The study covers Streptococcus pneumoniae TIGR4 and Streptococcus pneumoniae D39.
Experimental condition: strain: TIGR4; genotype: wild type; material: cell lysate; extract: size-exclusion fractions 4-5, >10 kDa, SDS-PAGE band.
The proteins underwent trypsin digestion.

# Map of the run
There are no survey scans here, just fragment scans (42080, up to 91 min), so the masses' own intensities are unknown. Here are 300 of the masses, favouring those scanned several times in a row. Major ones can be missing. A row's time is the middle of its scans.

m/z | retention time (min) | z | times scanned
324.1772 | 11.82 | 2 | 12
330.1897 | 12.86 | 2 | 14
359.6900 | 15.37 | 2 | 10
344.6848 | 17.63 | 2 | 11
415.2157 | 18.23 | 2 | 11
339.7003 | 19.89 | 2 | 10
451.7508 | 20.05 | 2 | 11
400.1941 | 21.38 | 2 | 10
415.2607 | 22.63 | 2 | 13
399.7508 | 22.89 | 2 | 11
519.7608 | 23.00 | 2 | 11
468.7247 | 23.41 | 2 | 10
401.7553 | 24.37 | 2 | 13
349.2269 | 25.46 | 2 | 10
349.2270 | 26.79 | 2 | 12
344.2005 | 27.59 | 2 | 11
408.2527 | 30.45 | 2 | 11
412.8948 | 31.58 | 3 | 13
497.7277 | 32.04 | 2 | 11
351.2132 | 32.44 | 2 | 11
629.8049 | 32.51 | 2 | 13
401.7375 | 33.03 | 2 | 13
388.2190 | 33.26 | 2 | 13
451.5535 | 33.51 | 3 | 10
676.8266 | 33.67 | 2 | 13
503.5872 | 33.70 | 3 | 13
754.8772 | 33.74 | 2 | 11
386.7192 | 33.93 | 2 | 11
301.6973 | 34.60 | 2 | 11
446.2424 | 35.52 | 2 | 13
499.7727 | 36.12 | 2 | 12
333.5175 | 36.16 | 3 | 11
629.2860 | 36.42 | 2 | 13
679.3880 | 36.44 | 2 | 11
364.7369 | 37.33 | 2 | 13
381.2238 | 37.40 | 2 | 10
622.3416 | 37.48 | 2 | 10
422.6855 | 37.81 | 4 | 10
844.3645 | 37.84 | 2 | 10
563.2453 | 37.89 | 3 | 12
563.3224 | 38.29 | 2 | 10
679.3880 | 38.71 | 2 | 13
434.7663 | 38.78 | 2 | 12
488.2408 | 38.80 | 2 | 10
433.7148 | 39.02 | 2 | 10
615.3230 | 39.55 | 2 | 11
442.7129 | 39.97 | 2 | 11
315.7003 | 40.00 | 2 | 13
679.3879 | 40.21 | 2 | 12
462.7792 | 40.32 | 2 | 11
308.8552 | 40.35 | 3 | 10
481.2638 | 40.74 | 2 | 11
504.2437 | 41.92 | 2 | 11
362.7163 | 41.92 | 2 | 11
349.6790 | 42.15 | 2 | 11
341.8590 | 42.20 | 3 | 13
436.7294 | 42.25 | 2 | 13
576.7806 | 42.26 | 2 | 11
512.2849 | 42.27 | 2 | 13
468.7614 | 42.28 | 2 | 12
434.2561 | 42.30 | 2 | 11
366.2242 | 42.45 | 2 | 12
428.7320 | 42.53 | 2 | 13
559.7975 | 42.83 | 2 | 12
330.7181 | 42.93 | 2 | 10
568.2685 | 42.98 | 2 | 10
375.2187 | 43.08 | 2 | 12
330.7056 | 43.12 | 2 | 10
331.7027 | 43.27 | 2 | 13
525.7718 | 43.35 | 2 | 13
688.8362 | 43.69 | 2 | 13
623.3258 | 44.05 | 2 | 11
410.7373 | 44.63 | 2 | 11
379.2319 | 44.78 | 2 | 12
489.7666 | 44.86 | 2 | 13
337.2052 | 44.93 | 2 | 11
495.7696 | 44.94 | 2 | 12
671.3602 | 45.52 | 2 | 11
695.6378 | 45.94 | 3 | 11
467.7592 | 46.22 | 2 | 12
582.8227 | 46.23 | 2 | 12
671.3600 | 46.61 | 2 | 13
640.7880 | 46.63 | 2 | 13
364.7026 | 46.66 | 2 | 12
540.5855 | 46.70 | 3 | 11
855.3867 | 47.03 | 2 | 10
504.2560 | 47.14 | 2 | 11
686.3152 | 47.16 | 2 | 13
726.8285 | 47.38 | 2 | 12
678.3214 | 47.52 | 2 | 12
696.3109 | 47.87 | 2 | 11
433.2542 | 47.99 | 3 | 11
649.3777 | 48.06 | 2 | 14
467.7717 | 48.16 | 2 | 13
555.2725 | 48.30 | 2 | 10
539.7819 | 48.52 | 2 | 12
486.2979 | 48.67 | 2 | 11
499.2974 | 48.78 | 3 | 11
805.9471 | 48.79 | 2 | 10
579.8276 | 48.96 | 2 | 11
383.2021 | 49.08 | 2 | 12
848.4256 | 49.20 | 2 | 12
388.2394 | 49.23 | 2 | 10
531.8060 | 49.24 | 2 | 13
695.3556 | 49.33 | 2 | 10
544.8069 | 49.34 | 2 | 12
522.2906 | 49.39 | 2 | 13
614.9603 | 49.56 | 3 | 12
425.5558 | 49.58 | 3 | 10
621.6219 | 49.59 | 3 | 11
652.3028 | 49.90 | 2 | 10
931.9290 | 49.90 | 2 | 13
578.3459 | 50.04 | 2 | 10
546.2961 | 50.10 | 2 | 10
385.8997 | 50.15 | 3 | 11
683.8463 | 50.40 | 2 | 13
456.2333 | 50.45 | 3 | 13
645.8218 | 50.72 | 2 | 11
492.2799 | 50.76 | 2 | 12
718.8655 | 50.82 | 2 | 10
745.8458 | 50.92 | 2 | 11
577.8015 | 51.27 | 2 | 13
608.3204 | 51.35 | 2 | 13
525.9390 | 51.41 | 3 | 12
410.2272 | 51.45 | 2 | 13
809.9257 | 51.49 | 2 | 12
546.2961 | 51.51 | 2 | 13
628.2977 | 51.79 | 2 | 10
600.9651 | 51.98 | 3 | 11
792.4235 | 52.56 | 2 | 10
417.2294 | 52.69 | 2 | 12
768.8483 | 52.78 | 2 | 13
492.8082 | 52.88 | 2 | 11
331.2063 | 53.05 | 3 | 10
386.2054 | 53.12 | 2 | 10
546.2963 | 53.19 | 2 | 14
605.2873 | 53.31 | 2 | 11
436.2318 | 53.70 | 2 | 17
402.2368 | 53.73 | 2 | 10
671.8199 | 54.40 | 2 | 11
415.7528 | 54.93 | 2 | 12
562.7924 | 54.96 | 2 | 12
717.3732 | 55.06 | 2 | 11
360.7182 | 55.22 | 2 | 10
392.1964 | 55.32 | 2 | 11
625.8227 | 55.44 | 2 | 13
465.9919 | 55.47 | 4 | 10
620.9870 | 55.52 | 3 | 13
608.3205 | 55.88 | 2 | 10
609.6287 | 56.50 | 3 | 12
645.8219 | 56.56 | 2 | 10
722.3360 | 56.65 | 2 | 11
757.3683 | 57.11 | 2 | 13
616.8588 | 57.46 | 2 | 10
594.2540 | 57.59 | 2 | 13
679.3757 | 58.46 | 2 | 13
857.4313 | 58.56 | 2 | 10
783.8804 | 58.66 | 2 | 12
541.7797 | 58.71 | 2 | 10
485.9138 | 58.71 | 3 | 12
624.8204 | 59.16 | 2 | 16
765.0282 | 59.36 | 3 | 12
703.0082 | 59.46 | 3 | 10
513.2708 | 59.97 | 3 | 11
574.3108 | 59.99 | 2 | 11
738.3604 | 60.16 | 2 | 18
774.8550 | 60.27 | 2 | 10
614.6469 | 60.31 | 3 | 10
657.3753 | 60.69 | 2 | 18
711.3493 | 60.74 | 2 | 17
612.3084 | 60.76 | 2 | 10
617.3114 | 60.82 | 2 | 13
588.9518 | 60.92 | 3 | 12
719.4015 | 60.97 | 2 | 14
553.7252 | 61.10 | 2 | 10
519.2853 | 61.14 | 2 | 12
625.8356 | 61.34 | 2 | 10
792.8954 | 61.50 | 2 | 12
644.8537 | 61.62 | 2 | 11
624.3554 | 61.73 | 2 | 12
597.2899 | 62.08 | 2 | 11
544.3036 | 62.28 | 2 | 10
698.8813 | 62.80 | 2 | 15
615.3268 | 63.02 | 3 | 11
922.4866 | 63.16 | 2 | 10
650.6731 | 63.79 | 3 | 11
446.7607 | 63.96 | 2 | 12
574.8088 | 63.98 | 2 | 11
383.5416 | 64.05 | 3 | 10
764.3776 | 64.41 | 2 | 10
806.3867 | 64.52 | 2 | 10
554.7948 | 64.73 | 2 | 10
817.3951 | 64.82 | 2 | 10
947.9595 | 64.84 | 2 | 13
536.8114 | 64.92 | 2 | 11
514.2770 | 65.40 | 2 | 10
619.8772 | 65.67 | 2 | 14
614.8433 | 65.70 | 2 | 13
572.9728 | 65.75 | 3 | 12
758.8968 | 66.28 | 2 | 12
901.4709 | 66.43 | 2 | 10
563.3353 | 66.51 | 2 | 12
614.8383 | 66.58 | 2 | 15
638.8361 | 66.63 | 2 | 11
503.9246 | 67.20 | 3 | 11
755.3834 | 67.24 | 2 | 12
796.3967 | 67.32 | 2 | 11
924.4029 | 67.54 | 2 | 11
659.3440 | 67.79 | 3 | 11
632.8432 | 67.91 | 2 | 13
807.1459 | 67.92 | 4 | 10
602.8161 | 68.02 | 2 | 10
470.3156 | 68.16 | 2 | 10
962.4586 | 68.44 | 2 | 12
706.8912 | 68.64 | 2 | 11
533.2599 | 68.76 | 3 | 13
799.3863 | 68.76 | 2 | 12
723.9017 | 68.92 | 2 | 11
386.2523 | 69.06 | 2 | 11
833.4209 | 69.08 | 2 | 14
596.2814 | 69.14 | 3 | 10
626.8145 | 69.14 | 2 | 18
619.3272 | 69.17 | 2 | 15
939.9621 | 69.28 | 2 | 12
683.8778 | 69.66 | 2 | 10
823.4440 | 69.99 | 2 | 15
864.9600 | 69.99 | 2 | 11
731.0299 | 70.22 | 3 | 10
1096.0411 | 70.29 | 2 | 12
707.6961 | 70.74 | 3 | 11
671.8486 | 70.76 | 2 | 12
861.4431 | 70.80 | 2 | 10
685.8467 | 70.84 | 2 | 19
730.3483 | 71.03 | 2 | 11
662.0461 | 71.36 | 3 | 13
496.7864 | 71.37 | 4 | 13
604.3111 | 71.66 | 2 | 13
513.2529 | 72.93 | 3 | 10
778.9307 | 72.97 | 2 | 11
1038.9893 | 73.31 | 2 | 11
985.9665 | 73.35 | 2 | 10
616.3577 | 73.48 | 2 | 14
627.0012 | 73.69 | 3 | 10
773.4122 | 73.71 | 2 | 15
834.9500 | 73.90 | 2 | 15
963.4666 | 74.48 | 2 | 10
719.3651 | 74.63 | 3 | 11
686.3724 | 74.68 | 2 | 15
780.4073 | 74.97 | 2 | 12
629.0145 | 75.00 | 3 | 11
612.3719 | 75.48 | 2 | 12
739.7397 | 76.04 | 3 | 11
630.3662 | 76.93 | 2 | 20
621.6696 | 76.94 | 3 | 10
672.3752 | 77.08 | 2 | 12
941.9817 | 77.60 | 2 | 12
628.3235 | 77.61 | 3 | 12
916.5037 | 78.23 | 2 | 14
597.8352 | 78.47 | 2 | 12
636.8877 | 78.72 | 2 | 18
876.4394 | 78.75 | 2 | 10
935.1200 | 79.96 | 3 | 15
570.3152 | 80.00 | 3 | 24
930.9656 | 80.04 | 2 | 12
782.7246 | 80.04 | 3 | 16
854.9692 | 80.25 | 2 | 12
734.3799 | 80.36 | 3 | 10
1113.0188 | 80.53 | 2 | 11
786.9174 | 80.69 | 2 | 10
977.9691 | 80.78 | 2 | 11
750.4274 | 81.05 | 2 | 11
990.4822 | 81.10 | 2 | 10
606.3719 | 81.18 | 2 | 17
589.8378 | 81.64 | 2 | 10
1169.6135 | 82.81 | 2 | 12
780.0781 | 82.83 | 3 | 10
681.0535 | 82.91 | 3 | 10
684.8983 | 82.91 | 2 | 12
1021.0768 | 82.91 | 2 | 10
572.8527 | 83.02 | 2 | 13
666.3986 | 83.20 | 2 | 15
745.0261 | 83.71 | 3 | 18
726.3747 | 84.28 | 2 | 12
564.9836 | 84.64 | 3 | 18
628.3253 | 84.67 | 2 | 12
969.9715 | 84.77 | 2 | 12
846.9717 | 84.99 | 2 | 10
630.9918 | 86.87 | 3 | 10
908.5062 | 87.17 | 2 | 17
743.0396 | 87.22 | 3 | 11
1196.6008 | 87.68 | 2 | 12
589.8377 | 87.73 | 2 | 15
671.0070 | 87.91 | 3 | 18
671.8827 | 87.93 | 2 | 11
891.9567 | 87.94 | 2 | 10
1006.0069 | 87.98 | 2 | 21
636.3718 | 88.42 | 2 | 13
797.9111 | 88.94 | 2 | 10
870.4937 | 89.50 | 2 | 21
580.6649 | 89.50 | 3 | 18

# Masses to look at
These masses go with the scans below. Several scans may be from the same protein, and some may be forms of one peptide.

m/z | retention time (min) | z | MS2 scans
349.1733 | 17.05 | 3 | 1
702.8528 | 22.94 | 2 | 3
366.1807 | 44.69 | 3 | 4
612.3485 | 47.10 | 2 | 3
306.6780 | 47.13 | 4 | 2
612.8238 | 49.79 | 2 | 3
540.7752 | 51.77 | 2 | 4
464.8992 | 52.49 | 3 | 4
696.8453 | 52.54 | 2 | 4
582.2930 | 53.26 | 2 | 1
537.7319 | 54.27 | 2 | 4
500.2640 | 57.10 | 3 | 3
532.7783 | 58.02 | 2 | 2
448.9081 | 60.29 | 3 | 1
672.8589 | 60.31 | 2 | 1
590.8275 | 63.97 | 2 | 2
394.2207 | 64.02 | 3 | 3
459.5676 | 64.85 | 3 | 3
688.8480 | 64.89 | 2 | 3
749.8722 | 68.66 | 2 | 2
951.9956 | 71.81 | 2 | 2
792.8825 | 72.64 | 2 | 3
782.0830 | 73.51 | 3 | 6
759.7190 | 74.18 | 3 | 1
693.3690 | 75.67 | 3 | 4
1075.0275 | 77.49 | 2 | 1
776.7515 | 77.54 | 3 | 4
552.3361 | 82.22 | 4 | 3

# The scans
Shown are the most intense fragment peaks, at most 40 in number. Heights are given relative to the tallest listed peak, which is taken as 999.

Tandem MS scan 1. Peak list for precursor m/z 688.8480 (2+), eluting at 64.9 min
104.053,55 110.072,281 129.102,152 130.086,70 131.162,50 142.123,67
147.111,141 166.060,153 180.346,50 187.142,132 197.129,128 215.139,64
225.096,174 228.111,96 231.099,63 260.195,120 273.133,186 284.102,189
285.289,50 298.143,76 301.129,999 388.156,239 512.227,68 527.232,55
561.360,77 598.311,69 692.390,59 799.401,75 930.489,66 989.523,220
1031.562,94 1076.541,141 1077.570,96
Candidate sequences:
1) YHSPAEMTSLLK - 99%
Source protein: Polysaccharide pyruvyl transferase domain-containing protein (SP_0355, A0A0H2UNJ0)
Peaks accounted for:
104.053: imm. M
110.072: imm. H
129.102: y1-H2O+
130.086: y1-NH3+
147.111: y1+
225.096: int(HS)
260.195: y2+
273.133: a2+
301.129: b2+
388.156: b3+
561.360: y5+
598.311: y11-H2O++
692.390: y6+
989.523: y9+
1076.541: y10+

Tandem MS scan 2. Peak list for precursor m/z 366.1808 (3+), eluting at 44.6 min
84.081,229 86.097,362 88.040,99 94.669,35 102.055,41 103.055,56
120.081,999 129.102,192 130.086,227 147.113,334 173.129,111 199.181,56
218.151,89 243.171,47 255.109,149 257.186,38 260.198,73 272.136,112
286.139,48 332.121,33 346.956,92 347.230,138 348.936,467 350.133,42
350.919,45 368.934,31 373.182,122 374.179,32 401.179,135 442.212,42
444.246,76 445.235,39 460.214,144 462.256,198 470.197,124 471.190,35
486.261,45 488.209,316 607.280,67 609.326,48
Candidate sequences:
1) DRESFDSLK - 99%
Source protein: Polysaccharide pyruvyl transferase domain-containing protein (SP_0355, A0A0H2UNJ0)
Peaks accounted for:
84.081: imm. K-NH3
86.097: imm. L/I
88.040: a1+
102.055: imm. E
120.081: imm. F
129.102: y1-H2O+
130.086: y1-NH3+
147.113: y1+
243.171: y2-NH3+
255.109: b2-NH3+
260.198: y2+
272.136: b2+
347.230: y3+
350.133: int(SFD)
373.182: a3+
401.179: b3+
444.246: y4-H2O+
445.235: y4-NH3+
460.214: a4+
462.256: y4+
470.197: b4-H2O+
488.209: b4+
609.326: y5+

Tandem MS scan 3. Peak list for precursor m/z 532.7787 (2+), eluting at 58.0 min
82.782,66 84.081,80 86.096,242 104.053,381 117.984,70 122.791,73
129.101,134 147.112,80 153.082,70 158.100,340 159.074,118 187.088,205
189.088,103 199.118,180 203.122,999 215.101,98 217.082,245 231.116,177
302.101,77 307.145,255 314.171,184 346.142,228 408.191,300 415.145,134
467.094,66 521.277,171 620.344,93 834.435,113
Candidate sequences:
1) MVDVVLTC(+57.02)K - 99%
Source protein: Polysaccharide pyruvyl transferase domain-containing protein (SP_0355, A0A0H2UNJ0)
Peaks accounted for:
84.081: imm. K-NH3
86.096: imm. L/I
104.053: imm. M
129.101: y1-H2O+
147.112: y1+
203.122: a2+
215.101: int(VD)
231.116: b2+
307.145: y2+
314.171: int(VDV)
346.142: b3+
408.191: y3+
521.277: y4+
620.344: y5+
834.435: y7+

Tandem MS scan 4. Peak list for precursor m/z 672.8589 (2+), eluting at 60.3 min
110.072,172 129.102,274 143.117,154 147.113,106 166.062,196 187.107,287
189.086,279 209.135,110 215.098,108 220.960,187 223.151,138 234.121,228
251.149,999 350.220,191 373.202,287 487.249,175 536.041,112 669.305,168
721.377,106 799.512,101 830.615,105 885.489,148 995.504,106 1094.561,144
Candidate sequences:
1) LHVGVVATC(+57.02)FNK - 90%
Source protein: Polysaccharide pyruvyl transferase domain-containing protein (SP_0355, A0A0H2UNJ0)
Peaks accounted for:
110.072: imm. H
129.102: y1-H2O+
147.113: y1+
251.149: b2+
350.220: b3+
669.305: y5+
995.504: y9+
1094.561: y10+

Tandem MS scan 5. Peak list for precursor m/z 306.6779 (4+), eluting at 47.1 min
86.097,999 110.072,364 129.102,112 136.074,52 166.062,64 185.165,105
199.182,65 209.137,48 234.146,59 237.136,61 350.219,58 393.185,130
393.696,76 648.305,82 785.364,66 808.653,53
Candidate sequences:
1) IILVHYNHSK - 90%
Source protein: Polysaccharide pyruvyl transferase domain-containing protein (SP_0355, A0A0H2UNJ0)
Peaks accounted for:
86.097: imm. L/I
110.072: imm. H
129.102: y1-H2O+
136.074: imm. Y
199.182: a2+
209.137: int(VH-CO)
234.146: y2+
237.136: int(VH)
350.219: int(LVH)
393.185: y6++
648.305: y5+
785.364: y6+

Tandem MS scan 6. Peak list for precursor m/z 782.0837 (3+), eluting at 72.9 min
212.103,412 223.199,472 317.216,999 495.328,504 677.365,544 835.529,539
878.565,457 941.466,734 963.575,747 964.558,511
Candidate sequences:
1) KPIGVLGIGAGPNNDSLM(+15.99)NYGIK - 60%
Source protein: Polysaccharide pyruvyl transferase domain-containing protein (SP_0355, A0A0H2UNJ0), if the peptide is right
Peaks accounted for:
212.103: int(PN)
317.216: y3+
495.328: b5+
677.365: y6-CH4SO+
835.529: b9+
941.466: y8+

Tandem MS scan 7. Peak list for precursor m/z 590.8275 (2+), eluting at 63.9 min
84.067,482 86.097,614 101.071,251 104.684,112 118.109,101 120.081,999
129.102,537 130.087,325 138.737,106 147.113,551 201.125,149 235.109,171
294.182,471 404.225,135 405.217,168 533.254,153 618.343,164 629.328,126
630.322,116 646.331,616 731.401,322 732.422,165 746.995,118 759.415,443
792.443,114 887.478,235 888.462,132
Candidate sequences:
1) FRDNLIQFK - 99%
Source protein: Polysaccharide pyruvyl transferase domain-containing protein (SP_0355, A0A0H2UNJ0)
Peaks accounted for:
86.097: imm. L/I
101.071: imm. Q
120.081: imm. F
129.102: y1-H2O+
130.087: y1-NH3+
147.113: y1+
294.182: y2+
405.217: y3-NH3+
533.254: b4+
646.331: b5+
759.415: b6+
887.478: b7+

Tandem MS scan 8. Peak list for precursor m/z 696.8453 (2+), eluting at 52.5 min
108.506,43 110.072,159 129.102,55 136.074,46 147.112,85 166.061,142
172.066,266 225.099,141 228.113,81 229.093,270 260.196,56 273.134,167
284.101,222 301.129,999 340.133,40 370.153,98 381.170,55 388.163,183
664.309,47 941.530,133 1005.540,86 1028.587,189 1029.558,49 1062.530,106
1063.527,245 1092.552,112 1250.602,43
Relative to scan 1, this peptide measures about 15.99 Da heavier. The peaks in common include scan 1's b2+, b3+, y1+ and y2+. Moved by the same mass: scan 1's y9+ to 1005.540, y10+ to 1092.552.
Candidate sequences:
1) YHSPAEM(+15.99)TSLLK - 90%
Source protein: Polysaccharide pyruvyl transferase domain-containing protein (SP_0355, A0A0H2UNJ0)
Peaks accounted for:
110.072: imm. H
129.102: y1-H2O+
136.074: imm. Y
147.112: y1+
225.099: int(HS)
260.196: y2+
273.134: a2+
301.129: b2+
370.153: b3-H2O+
388.163: b3+
941.530: y9-CH4SO+
1005.540: y9+
1092.552: y10+

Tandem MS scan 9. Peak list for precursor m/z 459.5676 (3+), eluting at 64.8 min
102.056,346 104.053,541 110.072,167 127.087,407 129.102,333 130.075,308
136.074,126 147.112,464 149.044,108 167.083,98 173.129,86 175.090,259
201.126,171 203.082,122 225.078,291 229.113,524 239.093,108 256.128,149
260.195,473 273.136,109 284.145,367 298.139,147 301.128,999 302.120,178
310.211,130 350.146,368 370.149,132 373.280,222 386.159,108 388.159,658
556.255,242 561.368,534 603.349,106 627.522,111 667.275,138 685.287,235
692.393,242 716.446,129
Same neutral mass as scan 1, in a different charge state and at about the same time. Recurring here: scan 1's b2+, b3+, y1+, y2+, y5+ and y6+.
Candidate sequences:
1) YHSPAEMTSLLK - 99%
Source protein: Polysaccharide pyruvyl transferase domain-containing protein (SP_0355, A0A0H2UNJ0)
Peaks accounted for:
102.056: imm. E
104.053: imm. M
110.072: imm. H
129.102: y1-H2O+
136.074: imm. Y
147.112: y1+
256.128: int(SPA)
260.195: y2+
273.136: a2+
298.139: int(PAE)
301.128: b2+
370.149: b3-H2O+
373.280: y3+
388.159: b3+
556.255: b5+
561.368: y5+
667.275: b6-H2O+
685.287: b6+
692.393: y6+

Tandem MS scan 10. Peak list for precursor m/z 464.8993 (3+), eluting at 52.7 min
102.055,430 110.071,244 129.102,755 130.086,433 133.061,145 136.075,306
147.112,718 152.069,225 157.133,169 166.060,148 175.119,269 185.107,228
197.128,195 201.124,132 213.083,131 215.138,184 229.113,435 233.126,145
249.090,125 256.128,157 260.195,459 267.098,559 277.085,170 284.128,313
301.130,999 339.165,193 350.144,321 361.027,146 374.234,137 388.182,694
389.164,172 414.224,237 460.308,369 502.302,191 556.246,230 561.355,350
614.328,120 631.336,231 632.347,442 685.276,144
Same neutral mass as scan 8, at another charge and at about the same time. The peaks in common include scan 8's b2+, y1+ and y2+.
Candidate sequences:
1) YHSPAEM(+15.99)TSLLK - 99%
Source protein: Polysaccharide pyruvyl transferase domain-containing protein (SP_0355, A0A0H2UNJ0)
Peaks accounted for:
102.055: imm. E
110.071: imm. H
129.102: y1-H2O+
130.086: y1-NH3+
136.075: imm. Y
147.112: y1+
256.128: int(SPA)
260.195: y2+
301.130: b2+
460.308: y4+
556.246: b5+
561.355: y5+

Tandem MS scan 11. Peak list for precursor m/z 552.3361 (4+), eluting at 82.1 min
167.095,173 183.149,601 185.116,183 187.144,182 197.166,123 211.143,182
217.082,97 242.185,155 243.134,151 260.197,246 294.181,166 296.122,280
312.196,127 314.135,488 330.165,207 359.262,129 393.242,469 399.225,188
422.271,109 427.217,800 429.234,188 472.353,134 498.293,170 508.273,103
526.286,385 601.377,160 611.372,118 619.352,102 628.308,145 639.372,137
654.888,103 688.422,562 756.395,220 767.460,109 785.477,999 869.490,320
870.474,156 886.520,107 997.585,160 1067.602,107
Candidate sequences:
1) KLETFHLKPITIPSELVLK - 99%
Source protein: Polysaccharide pyruvyl transferase domain-containing protein (SP_0355, A0A0H2UNJ0)
Peaks accounted for:
242.185: b2+
260.197: y2+
296.122: int(PSE-H2O)
314.135: int(PSE)
330.165: int(SEL)
359.262: y3+
393.242: y7++
399.225: int(TIPS)
427.217: int(IPSE)
429.234: int(SELV)
472.353: y4+
526.286: int(PSELV)
619.352: b5+
639.372: int(PSELVL)
654.888: b11++
688.422: y6+
756.395: b6+
767.460: y7-H2O+
785.477: y7+
869.490: b7+
997.585: b8+

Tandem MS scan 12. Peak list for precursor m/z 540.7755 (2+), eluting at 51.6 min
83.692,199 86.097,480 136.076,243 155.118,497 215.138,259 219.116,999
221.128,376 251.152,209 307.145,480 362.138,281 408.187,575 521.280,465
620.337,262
Compared with scan 3, the neutral mass is about 15.99 Da heavier. The peaks in common include scan 3's y2+, y3+, y4+ and y5+. Moved by the same mass: that scan's b3+ to 362.138.
Candidate sequences:
1) M(+15.99)VDVVLTC(+57.02)K - 99%
Source protein: Polysaccharide pyruvyl transferase domain-containing protein (SP_0355, A0A0H2UNJ0)
Peaks accounted for:
86.097: imm. L/I
215.138: int(LT)
219.116: a2+
307.145: y2+
362.138: b3+
408.187: y3+
521.280: y4+
620.337: y5+

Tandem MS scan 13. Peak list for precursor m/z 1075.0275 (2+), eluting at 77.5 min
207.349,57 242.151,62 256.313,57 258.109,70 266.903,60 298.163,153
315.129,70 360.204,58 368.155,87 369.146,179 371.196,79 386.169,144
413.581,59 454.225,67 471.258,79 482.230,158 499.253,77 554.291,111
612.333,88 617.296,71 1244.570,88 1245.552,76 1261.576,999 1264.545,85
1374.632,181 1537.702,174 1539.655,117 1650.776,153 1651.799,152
Candidate sequences:
1) QADAILYIPGGYFGEGHNAR - 90%
Source protein: Polysaccharide pyruvyl transferase domain-containing protein (SP_0355, A0A0H2UNJ0)
Peaks accounted for:
258.109: int(ADA)
315.129: b3+
360.204: y3+
368.155: b4-H2O+
369.146: b4-NH3+
386.169: b4+
471.258: a5+
482.230: b5-NH3+
499.253: b5+
612.333: b6+
1261.576: y12+
1374.632: y13+
1537.702: y14+
1650.776: y15+

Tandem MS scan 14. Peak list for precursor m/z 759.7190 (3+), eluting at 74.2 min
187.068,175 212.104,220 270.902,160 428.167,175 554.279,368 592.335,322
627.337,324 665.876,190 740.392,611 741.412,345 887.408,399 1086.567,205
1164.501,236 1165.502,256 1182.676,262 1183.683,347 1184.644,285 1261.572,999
Candidate sequences:
1) KQADAILYIPGGYFGEGHNAR - 90%
Source protein: Polysaccharide pyruvyl transferase domain-containing protein (SP_0355, A0A0H2UNJ0)
Peaks accounted for:
212.104: int(PGG)
554.279: y5+
627.337: b6+
887.408: y8+
1164.501: y11+
1165.502: y11+ 13C
1261.572: y12+

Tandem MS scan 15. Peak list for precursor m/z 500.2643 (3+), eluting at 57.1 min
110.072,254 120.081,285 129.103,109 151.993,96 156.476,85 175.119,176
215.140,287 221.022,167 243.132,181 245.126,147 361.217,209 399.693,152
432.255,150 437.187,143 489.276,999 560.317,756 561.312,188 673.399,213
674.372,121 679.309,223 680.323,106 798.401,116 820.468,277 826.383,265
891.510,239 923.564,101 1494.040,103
Candidate sequences:
1) LENNHAFLAGAVSR - 99%
Source protein: Probable manganese-dependent inorganic pyrophosphatase (ppaC, Q04JL5)
Peaks accounted for:
110.072: imm. H
120.081: imm. F
175.119: y1+
215.140: a2+
243.132: b2+
245.126: y2-NH3+
361.217: y3+
432.255: y4+
437.187: int(NNHA)
489.276: y5+
560.317: y6+
673.399: y7+
679.309: b6+
820.468: y8+
826.383: b7+
891.510: y9+

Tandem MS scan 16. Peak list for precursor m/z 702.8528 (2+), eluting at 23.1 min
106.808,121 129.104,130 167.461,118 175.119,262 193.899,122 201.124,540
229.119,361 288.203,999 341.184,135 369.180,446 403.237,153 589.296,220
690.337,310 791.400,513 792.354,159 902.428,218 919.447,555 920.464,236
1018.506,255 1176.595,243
Candidate sequences:
1) VEGTVQTTADDIR - 99%
Source protein: Cell division protein DivIB (divIB, Q97RU7)
Peaks accounted for:
175.119: y1+
201.124: a2+
229.119: b2+
288.203: y2+
369.180: b4-H2O+
403.237: y3+
589.296: y5+
690.337: y6+
791.400: y7+
902.428: y8-NH3+
919.447: y8+
1018.506: y9+
1176.595: y11+

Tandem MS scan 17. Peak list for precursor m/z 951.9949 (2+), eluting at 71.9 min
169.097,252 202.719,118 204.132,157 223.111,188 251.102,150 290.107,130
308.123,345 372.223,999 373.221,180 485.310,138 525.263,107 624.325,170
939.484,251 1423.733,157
Candidate sequences:
1) SYGATPALENVSLDIPAGK - 90%
Source protein: ABC transporter, ATP-binding protein (SPD_1525, A0A0H2ZN68)
Peaks accounted for:
169.097: int(PA)
204.132: y2+
223.111: a2+
251.102: b2+
308.123: b3+
372.223: y4+
485.310: y5+
525.263: int(PALEN)

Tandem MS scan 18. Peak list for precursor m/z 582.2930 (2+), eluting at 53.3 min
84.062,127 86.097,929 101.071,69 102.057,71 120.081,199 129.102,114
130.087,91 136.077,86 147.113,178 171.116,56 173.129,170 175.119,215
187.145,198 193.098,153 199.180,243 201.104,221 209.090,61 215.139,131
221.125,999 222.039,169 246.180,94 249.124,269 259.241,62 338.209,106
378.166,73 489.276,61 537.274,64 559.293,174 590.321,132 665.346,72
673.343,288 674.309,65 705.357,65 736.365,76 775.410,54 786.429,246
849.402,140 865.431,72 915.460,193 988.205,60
Candidate sequences:
1) TFELNGNNVR - 99%
Source protein: Probable manganese-dependent inorganic pyrophosphatase (ppaC, Q04JL5)
Peaks accounted for:
86.097: imm. L/I
120.081: imm. F
175.119: y1+
221.125: a2+
249.124: b2+
378.166: b3+
559.293: y5+
673.343: y6+
786.429: y7+
915.460: y8+

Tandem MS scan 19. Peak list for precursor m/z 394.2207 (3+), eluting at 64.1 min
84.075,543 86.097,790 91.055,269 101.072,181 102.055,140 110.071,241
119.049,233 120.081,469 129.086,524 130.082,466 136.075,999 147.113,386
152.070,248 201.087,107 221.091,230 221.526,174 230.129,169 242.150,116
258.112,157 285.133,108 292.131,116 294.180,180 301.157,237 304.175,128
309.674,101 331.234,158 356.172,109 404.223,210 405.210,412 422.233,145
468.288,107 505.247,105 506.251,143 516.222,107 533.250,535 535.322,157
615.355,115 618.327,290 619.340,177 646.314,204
The same neutral mass as scan 7, at another charge and at about the same time. Recurring here: scan 7's b4+, y1+ and y2+.
Candidate sequences:
1) FRDNLIQFK - 99%
Source protein: Polysaccharide pyruvyl transferase domain-containing protein (SP_0355, A0A0H2UNJ0)
Peaks accounted for:
86.097: imm. L/I
101.072: imm. Q
120.081: imm. F
147.113: y1+
294.180: y2+
304.175: b2+
405.210: y3-NH3+
422.233: y3+
505.247: a4+
516.222: b4-NH3+
533.250: b4+
535.322: y4+

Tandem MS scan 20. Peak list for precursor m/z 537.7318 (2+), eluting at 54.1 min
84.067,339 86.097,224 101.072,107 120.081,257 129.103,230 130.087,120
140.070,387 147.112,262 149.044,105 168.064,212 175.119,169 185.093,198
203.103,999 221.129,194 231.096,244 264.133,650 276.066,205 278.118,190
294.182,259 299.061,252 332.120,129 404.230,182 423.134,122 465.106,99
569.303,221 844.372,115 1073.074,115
Candidate sequences:
1) TEDC(+57.02)FQFK - 99%
Source protein: Polysaccharide pyruvyl transferase domain-containing protein (SP_0355, A0A0H2UNJ0)
Peaks accounted for:
101.072: imm. Q
120.081: imm. F
129.103: y1-H2O+
130.087: y1-NH3+
147.112: y1+
203.103: a2+
231.096: b2+
294.182: y2+
404.230: y3-H2O+
423.134: int(DC(+57.02)F)
569.303: y4+
844.372: y6+

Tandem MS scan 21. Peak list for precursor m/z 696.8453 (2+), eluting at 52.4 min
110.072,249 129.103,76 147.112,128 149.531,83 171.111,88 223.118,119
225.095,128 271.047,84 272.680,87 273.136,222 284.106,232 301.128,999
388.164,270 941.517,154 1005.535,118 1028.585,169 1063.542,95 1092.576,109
Same precursor as scan 8 and at about the same time. Shared peaks include that scan's b2+, b3+, y1+, y9+ and y10+.
Candidate sequences:
1) YHSPAEM(+15.99)TSLLK - 90%
Source protein: Polysaccharide pyruvyl transferase domain-containing protein (SP_0355, A0A0H2UNJ0)
Peaks accounted for:
110.072: imm. H
129.103: y1-H2O+
147.112: y1+
273.136: a2+
301.128: b2+
388.164: b3+
1005.535: y9+
1092.576: y10+

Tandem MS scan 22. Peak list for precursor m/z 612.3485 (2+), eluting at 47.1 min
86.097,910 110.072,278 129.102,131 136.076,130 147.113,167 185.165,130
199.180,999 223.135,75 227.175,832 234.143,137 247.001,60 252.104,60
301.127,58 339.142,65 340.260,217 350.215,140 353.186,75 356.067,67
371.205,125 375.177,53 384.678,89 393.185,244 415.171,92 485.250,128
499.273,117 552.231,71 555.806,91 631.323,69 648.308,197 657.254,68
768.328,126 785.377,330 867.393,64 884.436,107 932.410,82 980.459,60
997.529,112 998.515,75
Same neutral mass as scan 5, in a different charge state and at about the same time. Shared peaks include that scan's y2+, y5+, y6+ and y6++.
Candidate sequences:
1) IILVHYNHSK - 99%
Source protein: Polysaccharide pyruvyl transferase domain-containing protein (SP_0355, A0A0H2UNJ0)
Peaks accounted for:
86.097: imm. L/I
110.072: imm. H
129.102: y1-H2O+
136.076: imm. Y
147.113: y1+
199.180: a2+
227.175: b2+
234.143: y2+
301.127: int(HY)
339.142: int(NHS)
340.260: b3+
353.186: y3-H2O+
371.205: y3+
384.678: y6-NH3++
393.185: y6++
415.171: int(HYN)
485.250: y4+
499.273: y8++
552.231: int(HYNH)
555.806: y9++
648.308: y5+
768.328: y6-NH3+
785.377: y6+
884.436: y7+
997.529: y8+

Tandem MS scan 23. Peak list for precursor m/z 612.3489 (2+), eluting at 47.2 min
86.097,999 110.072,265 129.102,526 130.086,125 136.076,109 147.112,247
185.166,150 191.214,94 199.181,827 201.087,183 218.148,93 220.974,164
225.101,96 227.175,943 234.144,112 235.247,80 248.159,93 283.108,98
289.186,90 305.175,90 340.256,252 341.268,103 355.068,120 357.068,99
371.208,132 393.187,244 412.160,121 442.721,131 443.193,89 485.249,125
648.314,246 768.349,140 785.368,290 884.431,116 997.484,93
The same neutral mass as scan 5, in a different charge state and at about the same time. Recurring here: that scan's y2+, y5+, y6+ and y6++.
Candidate sequences:
1) IILVHYNHSK - 99%
Source protein: Polysaccharide pyruvyl transferase domain-containing protein (SP_0355, A0A0H2UNJ0)
Peaks accounted for:
86.097: imm. L/I
110.072: imm. H
129.102: y1-H2O+
130.086: y1-NH3+
136.076: imm. Y
147.112: y1+
199.181: a2+
227.175: b2+
234.144: y2+
340.256: b3+
393.187: y6++
442.721: y7++
485.249: y4+
648.314: y5+
768.349: y6-NH3+
785.368: y6+
884.431: y7+

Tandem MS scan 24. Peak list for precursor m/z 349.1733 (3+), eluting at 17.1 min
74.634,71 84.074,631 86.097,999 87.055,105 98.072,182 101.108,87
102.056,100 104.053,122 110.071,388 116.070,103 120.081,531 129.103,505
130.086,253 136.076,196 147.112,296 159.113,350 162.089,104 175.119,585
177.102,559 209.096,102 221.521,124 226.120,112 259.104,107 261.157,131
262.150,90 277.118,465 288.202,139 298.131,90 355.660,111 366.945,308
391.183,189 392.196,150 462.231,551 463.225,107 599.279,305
Candidate sequences: no confident match

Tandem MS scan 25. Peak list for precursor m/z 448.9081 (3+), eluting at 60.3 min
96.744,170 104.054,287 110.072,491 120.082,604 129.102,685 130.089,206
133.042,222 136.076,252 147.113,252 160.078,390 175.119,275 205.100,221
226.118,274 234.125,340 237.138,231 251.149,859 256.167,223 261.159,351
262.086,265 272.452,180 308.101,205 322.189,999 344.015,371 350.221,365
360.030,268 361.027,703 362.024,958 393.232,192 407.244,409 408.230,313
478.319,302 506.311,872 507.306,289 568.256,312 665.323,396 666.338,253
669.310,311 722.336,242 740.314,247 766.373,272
The same neutral mass as scan 4, in a different charge state and at about the same time. Shared peaks include scan 4's b2+, b3+, y1+ and y5+.
Candidate sequences:
1) LHVGVVATC(+57.02)FNK - 99%
Source protein: Polysaccharide pyruvyl transferase domain-containing protein (SP_0355, A0A0H2UNJ0)
Peaks accounted for:
110.072: imm. H
120.082: imm. F
129.102: y1-H2O+
130.089: y1-NH3+
133.042: imm. C(cam)
147.113: y1+
251.149: b2+
256.167: int(VGV)
261.159: y2+
350.221: b3+
407.244: b4+
408.230: y3+
478.319: a5+
506.311: b5+
568.256: y4+
669.310: y5+
722.336: y6-H2O+

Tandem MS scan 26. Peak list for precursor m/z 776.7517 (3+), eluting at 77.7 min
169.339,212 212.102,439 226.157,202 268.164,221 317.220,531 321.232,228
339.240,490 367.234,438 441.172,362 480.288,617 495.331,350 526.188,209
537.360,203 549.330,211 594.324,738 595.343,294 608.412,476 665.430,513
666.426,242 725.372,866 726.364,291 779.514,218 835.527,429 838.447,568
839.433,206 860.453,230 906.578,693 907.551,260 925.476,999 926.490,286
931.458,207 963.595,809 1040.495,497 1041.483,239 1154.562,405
Candidate sequences:
1) KPIGVLGIGAGPNNDSLMNYGIK - 99%
Source protein: Polysaccharide pyruvyl transferase domain-containing protein (SP_0355, A0A0H2UNJ0)
Peaks accounted for:
212.102: int(PN)
226.157: b2+
268.164: int(PIG)
317.220: y3+
321.232: b3-H2O+
339.240: b3+
367.234: int(PIGV)
441.172: int(PNND)
480.288: y4+
495.331: b5+
594.324: y5+
608.412: b6+
665.430: b7+
725.372: y6+
835.527: b9+
838.447: y7+
906.578: b10+
925.476: y8+
963.595: b11+
1040.495: y9+
1154.562: y10+

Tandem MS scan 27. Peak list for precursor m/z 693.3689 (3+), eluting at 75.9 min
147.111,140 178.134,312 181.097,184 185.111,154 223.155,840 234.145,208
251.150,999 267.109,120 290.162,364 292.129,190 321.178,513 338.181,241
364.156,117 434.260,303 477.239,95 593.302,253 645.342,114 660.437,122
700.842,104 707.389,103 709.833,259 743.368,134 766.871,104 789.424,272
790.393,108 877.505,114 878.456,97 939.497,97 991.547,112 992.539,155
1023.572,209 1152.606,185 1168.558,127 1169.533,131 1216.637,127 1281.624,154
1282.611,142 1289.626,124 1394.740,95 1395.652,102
Candidate sequences:
1) HLSPSAPVHETFDLIISSK - 99%
Source protein: Polysaccharide pyruvyl transferase domain-containing protein (SP_0355, A0A0H2UNJ0)
Peaks accounted for:
147.111: y1+
223.155: a2+
234.145: y2+
251.150: b2+
267.109: int(HE)
321.178: y3+
338.181: b3+
434.260: y4+
593.302: b6+
645.342: y11++
660.437: y6+
700.842: b13-H2O++
709.833: b13++
789.424: b8+
1023.572: y9+
1152.606: y10+

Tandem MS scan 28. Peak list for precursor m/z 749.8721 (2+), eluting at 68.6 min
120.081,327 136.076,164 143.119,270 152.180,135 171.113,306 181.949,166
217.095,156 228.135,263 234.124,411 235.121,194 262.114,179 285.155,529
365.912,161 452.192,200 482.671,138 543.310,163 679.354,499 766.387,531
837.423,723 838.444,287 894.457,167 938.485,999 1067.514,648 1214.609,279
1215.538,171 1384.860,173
Candidate sequences:
1) VANFETASPLYMR - 99%
Source protein: Probable manganese-dependent inorganic pyrophosphatase (ppaC, Q04JL5)
Peaks accounted for:
120.081: imm. F
136.076: imm. Y
143.119: a2+
171.113: b2+
285.155: b3+
452.192: y3-NH3+
679.354: y5+
766.387: y6+
837.423: y7+
938.485: y8+
1067.514: y9+
1214.609: y10+

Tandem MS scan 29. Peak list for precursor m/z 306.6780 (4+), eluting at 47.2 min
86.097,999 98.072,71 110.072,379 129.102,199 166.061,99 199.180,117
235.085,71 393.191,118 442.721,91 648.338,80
Candidate sequences:
1) IILVHYNHSK - 60%
Source protein: Polysaccharide pyruvyl transferase domain-containing protein (SP_0355, A0A0H2UNJ0), if the peptide is right
Peaks accounted for:
86.097: imm. L/I
110.072: imm. H
129.102: y1-H2O+
199.180: a2+
393.191: y6++
442.721: y7++

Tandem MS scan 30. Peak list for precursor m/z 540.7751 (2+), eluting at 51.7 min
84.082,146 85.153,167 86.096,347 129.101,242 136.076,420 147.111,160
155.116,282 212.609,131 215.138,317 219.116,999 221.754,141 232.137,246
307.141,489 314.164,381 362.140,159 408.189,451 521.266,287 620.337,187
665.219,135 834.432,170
The same precursor as scan 12 and at about the same time. Recurring here: scan 12's b3+, y2+, y3+ and y5+.
Candidate sequences:
1) M(+15.99)VDVVLTC(+57.02)K - 99%
Source protein: Polysaccharide pyruvyl transferase domain-containing protein (SP_0355, A0A0H2UNJ0)
Peaks accounted for:
86.096: imm. L/I
129.101: y1-H2O+
147.111: y1+
215.138: int(LT)
219.116: a2+
307.141: y2+
362.140: b3+
408.189: y3+
521.266: y4+
620.337: y5+
834.432: y7+

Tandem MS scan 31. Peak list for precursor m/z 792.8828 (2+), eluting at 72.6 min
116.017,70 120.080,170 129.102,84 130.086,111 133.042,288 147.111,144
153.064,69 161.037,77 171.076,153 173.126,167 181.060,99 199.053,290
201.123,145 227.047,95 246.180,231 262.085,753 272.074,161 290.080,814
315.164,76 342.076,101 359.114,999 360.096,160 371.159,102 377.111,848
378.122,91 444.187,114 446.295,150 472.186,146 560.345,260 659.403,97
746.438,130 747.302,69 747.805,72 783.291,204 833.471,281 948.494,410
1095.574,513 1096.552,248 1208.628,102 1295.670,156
Candidate sequences:
1) C(+57.02)ESLFDSSVNSIVK - 99%
Source protein: Polysaccharide pyruvyl transferase domain-containing protein (SP_0355, A0A0H2UNJ0)
Peaks accounted for:
120.080: imm. F
129.102: y1-H2O+
130.086: y1-NH3+
133.042: a1+
147.111: y1+
173.126: int(SL-CO)
201.123: int(SL)
246.180: y2+
262.085: a2+
272.074: b2-H2O+
290.080: b2+
315.164: int(NSI)
377.111: b3+
446.295: y4+
472.186: b4-H2O+
560.345: y5+
659.403: y6+
746.438: y7+
833.471: y8+
948.494: y9+
1095.574: y10+
1208.628: y11+
1295.670: y12+

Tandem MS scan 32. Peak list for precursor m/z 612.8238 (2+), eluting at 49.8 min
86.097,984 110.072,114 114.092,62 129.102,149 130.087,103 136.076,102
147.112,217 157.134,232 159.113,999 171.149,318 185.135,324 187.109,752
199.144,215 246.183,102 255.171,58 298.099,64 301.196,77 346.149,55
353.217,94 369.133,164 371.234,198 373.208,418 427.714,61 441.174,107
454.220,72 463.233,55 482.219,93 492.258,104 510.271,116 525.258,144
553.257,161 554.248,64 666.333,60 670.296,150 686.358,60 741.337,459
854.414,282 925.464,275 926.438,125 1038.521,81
Candidate sequences:
1) SVIAIAC(+57.02)HPEK - 99%
Source protein: Polysaccharide pyruvyl transferase domain-containing protein (SP_0355, A0A0H2UNJ0)
Peaks accounted for:
86.097: imm. L/I
110.072: imm. H
129.102: y1-H2O+
130.087: y1-NH3+
147.112: y1+
159.113: a2+
187.109: b2+
298.099: int(C(+57.02)H)
353.217: b4-H2O+
369.133: int(AC(+57.02)H)
371.234: b4+
373.208: y3+
427.714: y7++
454.220: y8-H2O++
463.233: y8++
482.219: int(IAC(+57.02)H)
492.258: y4-H2O+
510.271: y4+
670.296: y5+
741.337: y6+
854.414: y7+
925.464: y8+
1038.521: y9+

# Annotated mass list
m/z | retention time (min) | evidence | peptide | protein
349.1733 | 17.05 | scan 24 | no label | -
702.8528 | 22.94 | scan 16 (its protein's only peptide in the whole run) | VEGTVQTTADDIR | divIB (rests on one peptide)
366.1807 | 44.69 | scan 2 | DRESFDSLK | Polysaccharide pyruvyl transferase domain-containing protein (A0A0H2UNJ0)
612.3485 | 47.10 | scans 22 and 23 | IILVHYNHSK | Polysaccharide pyruvyl transferase domain-containing protein (A0A0H2UNJ0)
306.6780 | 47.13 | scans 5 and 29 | IILVHYNHSK | Polysaccharide pyruvyl transferase domain-containing protein (A0A0H2UNJ0)
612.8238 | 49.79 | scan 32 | SVIAIAC(+57.02)HPEK | Polysaccharide pyruvyl transferase domain-containing protein (A0A0H2UNJ0)
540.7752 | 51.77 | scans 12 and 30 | M(+15.99)VDVVLTC(+57.02)K | Polysaccharide pyruvyl transferase domain-containing protein (A0A0H2UNJ0)
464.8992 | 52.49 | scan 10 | YHSPAEM(+15.99)TSLLK | Polysaccharide pyruvyl transferase domain-containing protein (A0A0H2UNJ0)
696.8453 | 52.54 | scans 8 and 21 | YHSPAEM(+15.99)TSLLK | Polysaccharide pyruvyl transferase domain-containing protein (A0A0H2UNJ0)
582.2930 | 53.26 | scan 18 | TFELNGNNVR | ppaC
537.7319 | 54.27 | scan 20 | TEDC(+57.02)FQFK | Polysaccharide pyruvyl transferase domain-containing protein (A0A0H2UNJ0)
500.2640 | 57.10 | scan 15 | LENNHAFLAGAVSR | ppaC
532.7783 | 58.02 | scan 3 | MVDVVLTC(+57.02)K | Polysaccharide pyruvyl transferase domain-containing protein (A0A0H2UNJ0)
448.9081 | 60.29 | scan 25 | LHVGVVATC(+57.02)FNK | Polysaccharide pyruvyl transferase domain-containing protein (A0A0H2UNJ0)
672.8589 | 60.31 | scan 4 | LHVGVVATC(+57.02)FNK | Polysaccharide pyruvyl transferase domain-containing protein (A0A0H2UNJ0)
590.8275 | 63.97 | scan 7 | FRDNLIQFK | Polysaccharide pyruvyl transferase domain-containing protein (A0A0H2UNJ0)
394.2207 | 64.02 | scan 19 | FRDNLIQFK | Polysaccharide pyruvyl transferase domain-containing protein (A0A0H2UNJ0)
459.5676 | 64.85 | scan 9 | YHSPAEMTSLLK | Polysaccharide pyruvyl transferase domain-containing protein (A0A0H2UNJ0)
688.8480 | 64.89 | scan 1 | YHSPAEMTSLLK | Polysaccharide pyruvyl transferase domain-containing protein (A0A0H2UNJ0)
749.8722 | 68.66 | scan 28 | VANFETASPLYMR | ppaC
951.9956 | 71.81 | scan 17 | SYGATPALENVSLDIPAGK | ABC transporter, ATP-binding protein (A0A0H2ZN68)
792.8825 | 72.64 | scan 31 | C(+57.02)ESLFDSSVNSIVK | Polysaccharide pyruvyl transferase domain-containing protein (A0A0H2UNJ0)
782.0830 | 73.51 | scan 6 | KPIGVLGIGAGPNNDSLM(+15.99)NYGIK (uncertain) | Polysaccharide pyruvyl transferase domain-containing protein (A0A0H2UNJ0), if the peptide is right
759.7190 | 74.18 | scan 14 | KQADAILYIPGGYFGEGHNAR | Polysaccharide pyruvyl transferase domain-containing protein (A0A0H2UNJ0)
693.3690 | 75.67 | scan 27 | HLSPSAPVHETFDLIISSK | Polysaccharide pyruvyl transferase domain-containing protein (A0A0H2UNJ0)
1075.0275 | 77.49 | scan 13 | QADAILYIPGGYFGEGHNAR | Polysaccharide pyruvyl transferase domain-containing protein (A0A0H2UNJ0)
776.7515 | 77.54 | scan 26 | KPIGVLGIGAGPNNDSLMNYGIK | Polysaccharide pyruvyl transferase domain-containing protein (A0A0H2UNJ0)
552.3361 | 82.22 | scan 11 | KLETFHLKPITIPSELVLK | Polysaccharide pyruvyl transferase domain-containing protein (A0A0H2UNJ0)

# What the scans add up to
- Scans 1, 2, 3, 4, 5, 7, 8, 9, 10, 11, 12, 13, 14, 19, 20, 21, 22, 23, 25, 26, 27, 30, 31 and 32: 14 peptides of Polysaccharide pyruvyl transferase domain-containing protein (SP_0355, A0A0H2UNJ0). These scans cover residues 63-92, 106-128, 141-168, 189-198, 244-295 and 309-341 of its 360 residues. Scans 6 and 29 may belong here too.
- Scans 15, 18 and 28: 3 peptides of Probable manganese-dependent inorganic pyrophosphatase (ppaC, Q04JL5). These scans cover residues 102-114, 208-217 and 284-297 of its 311 residues.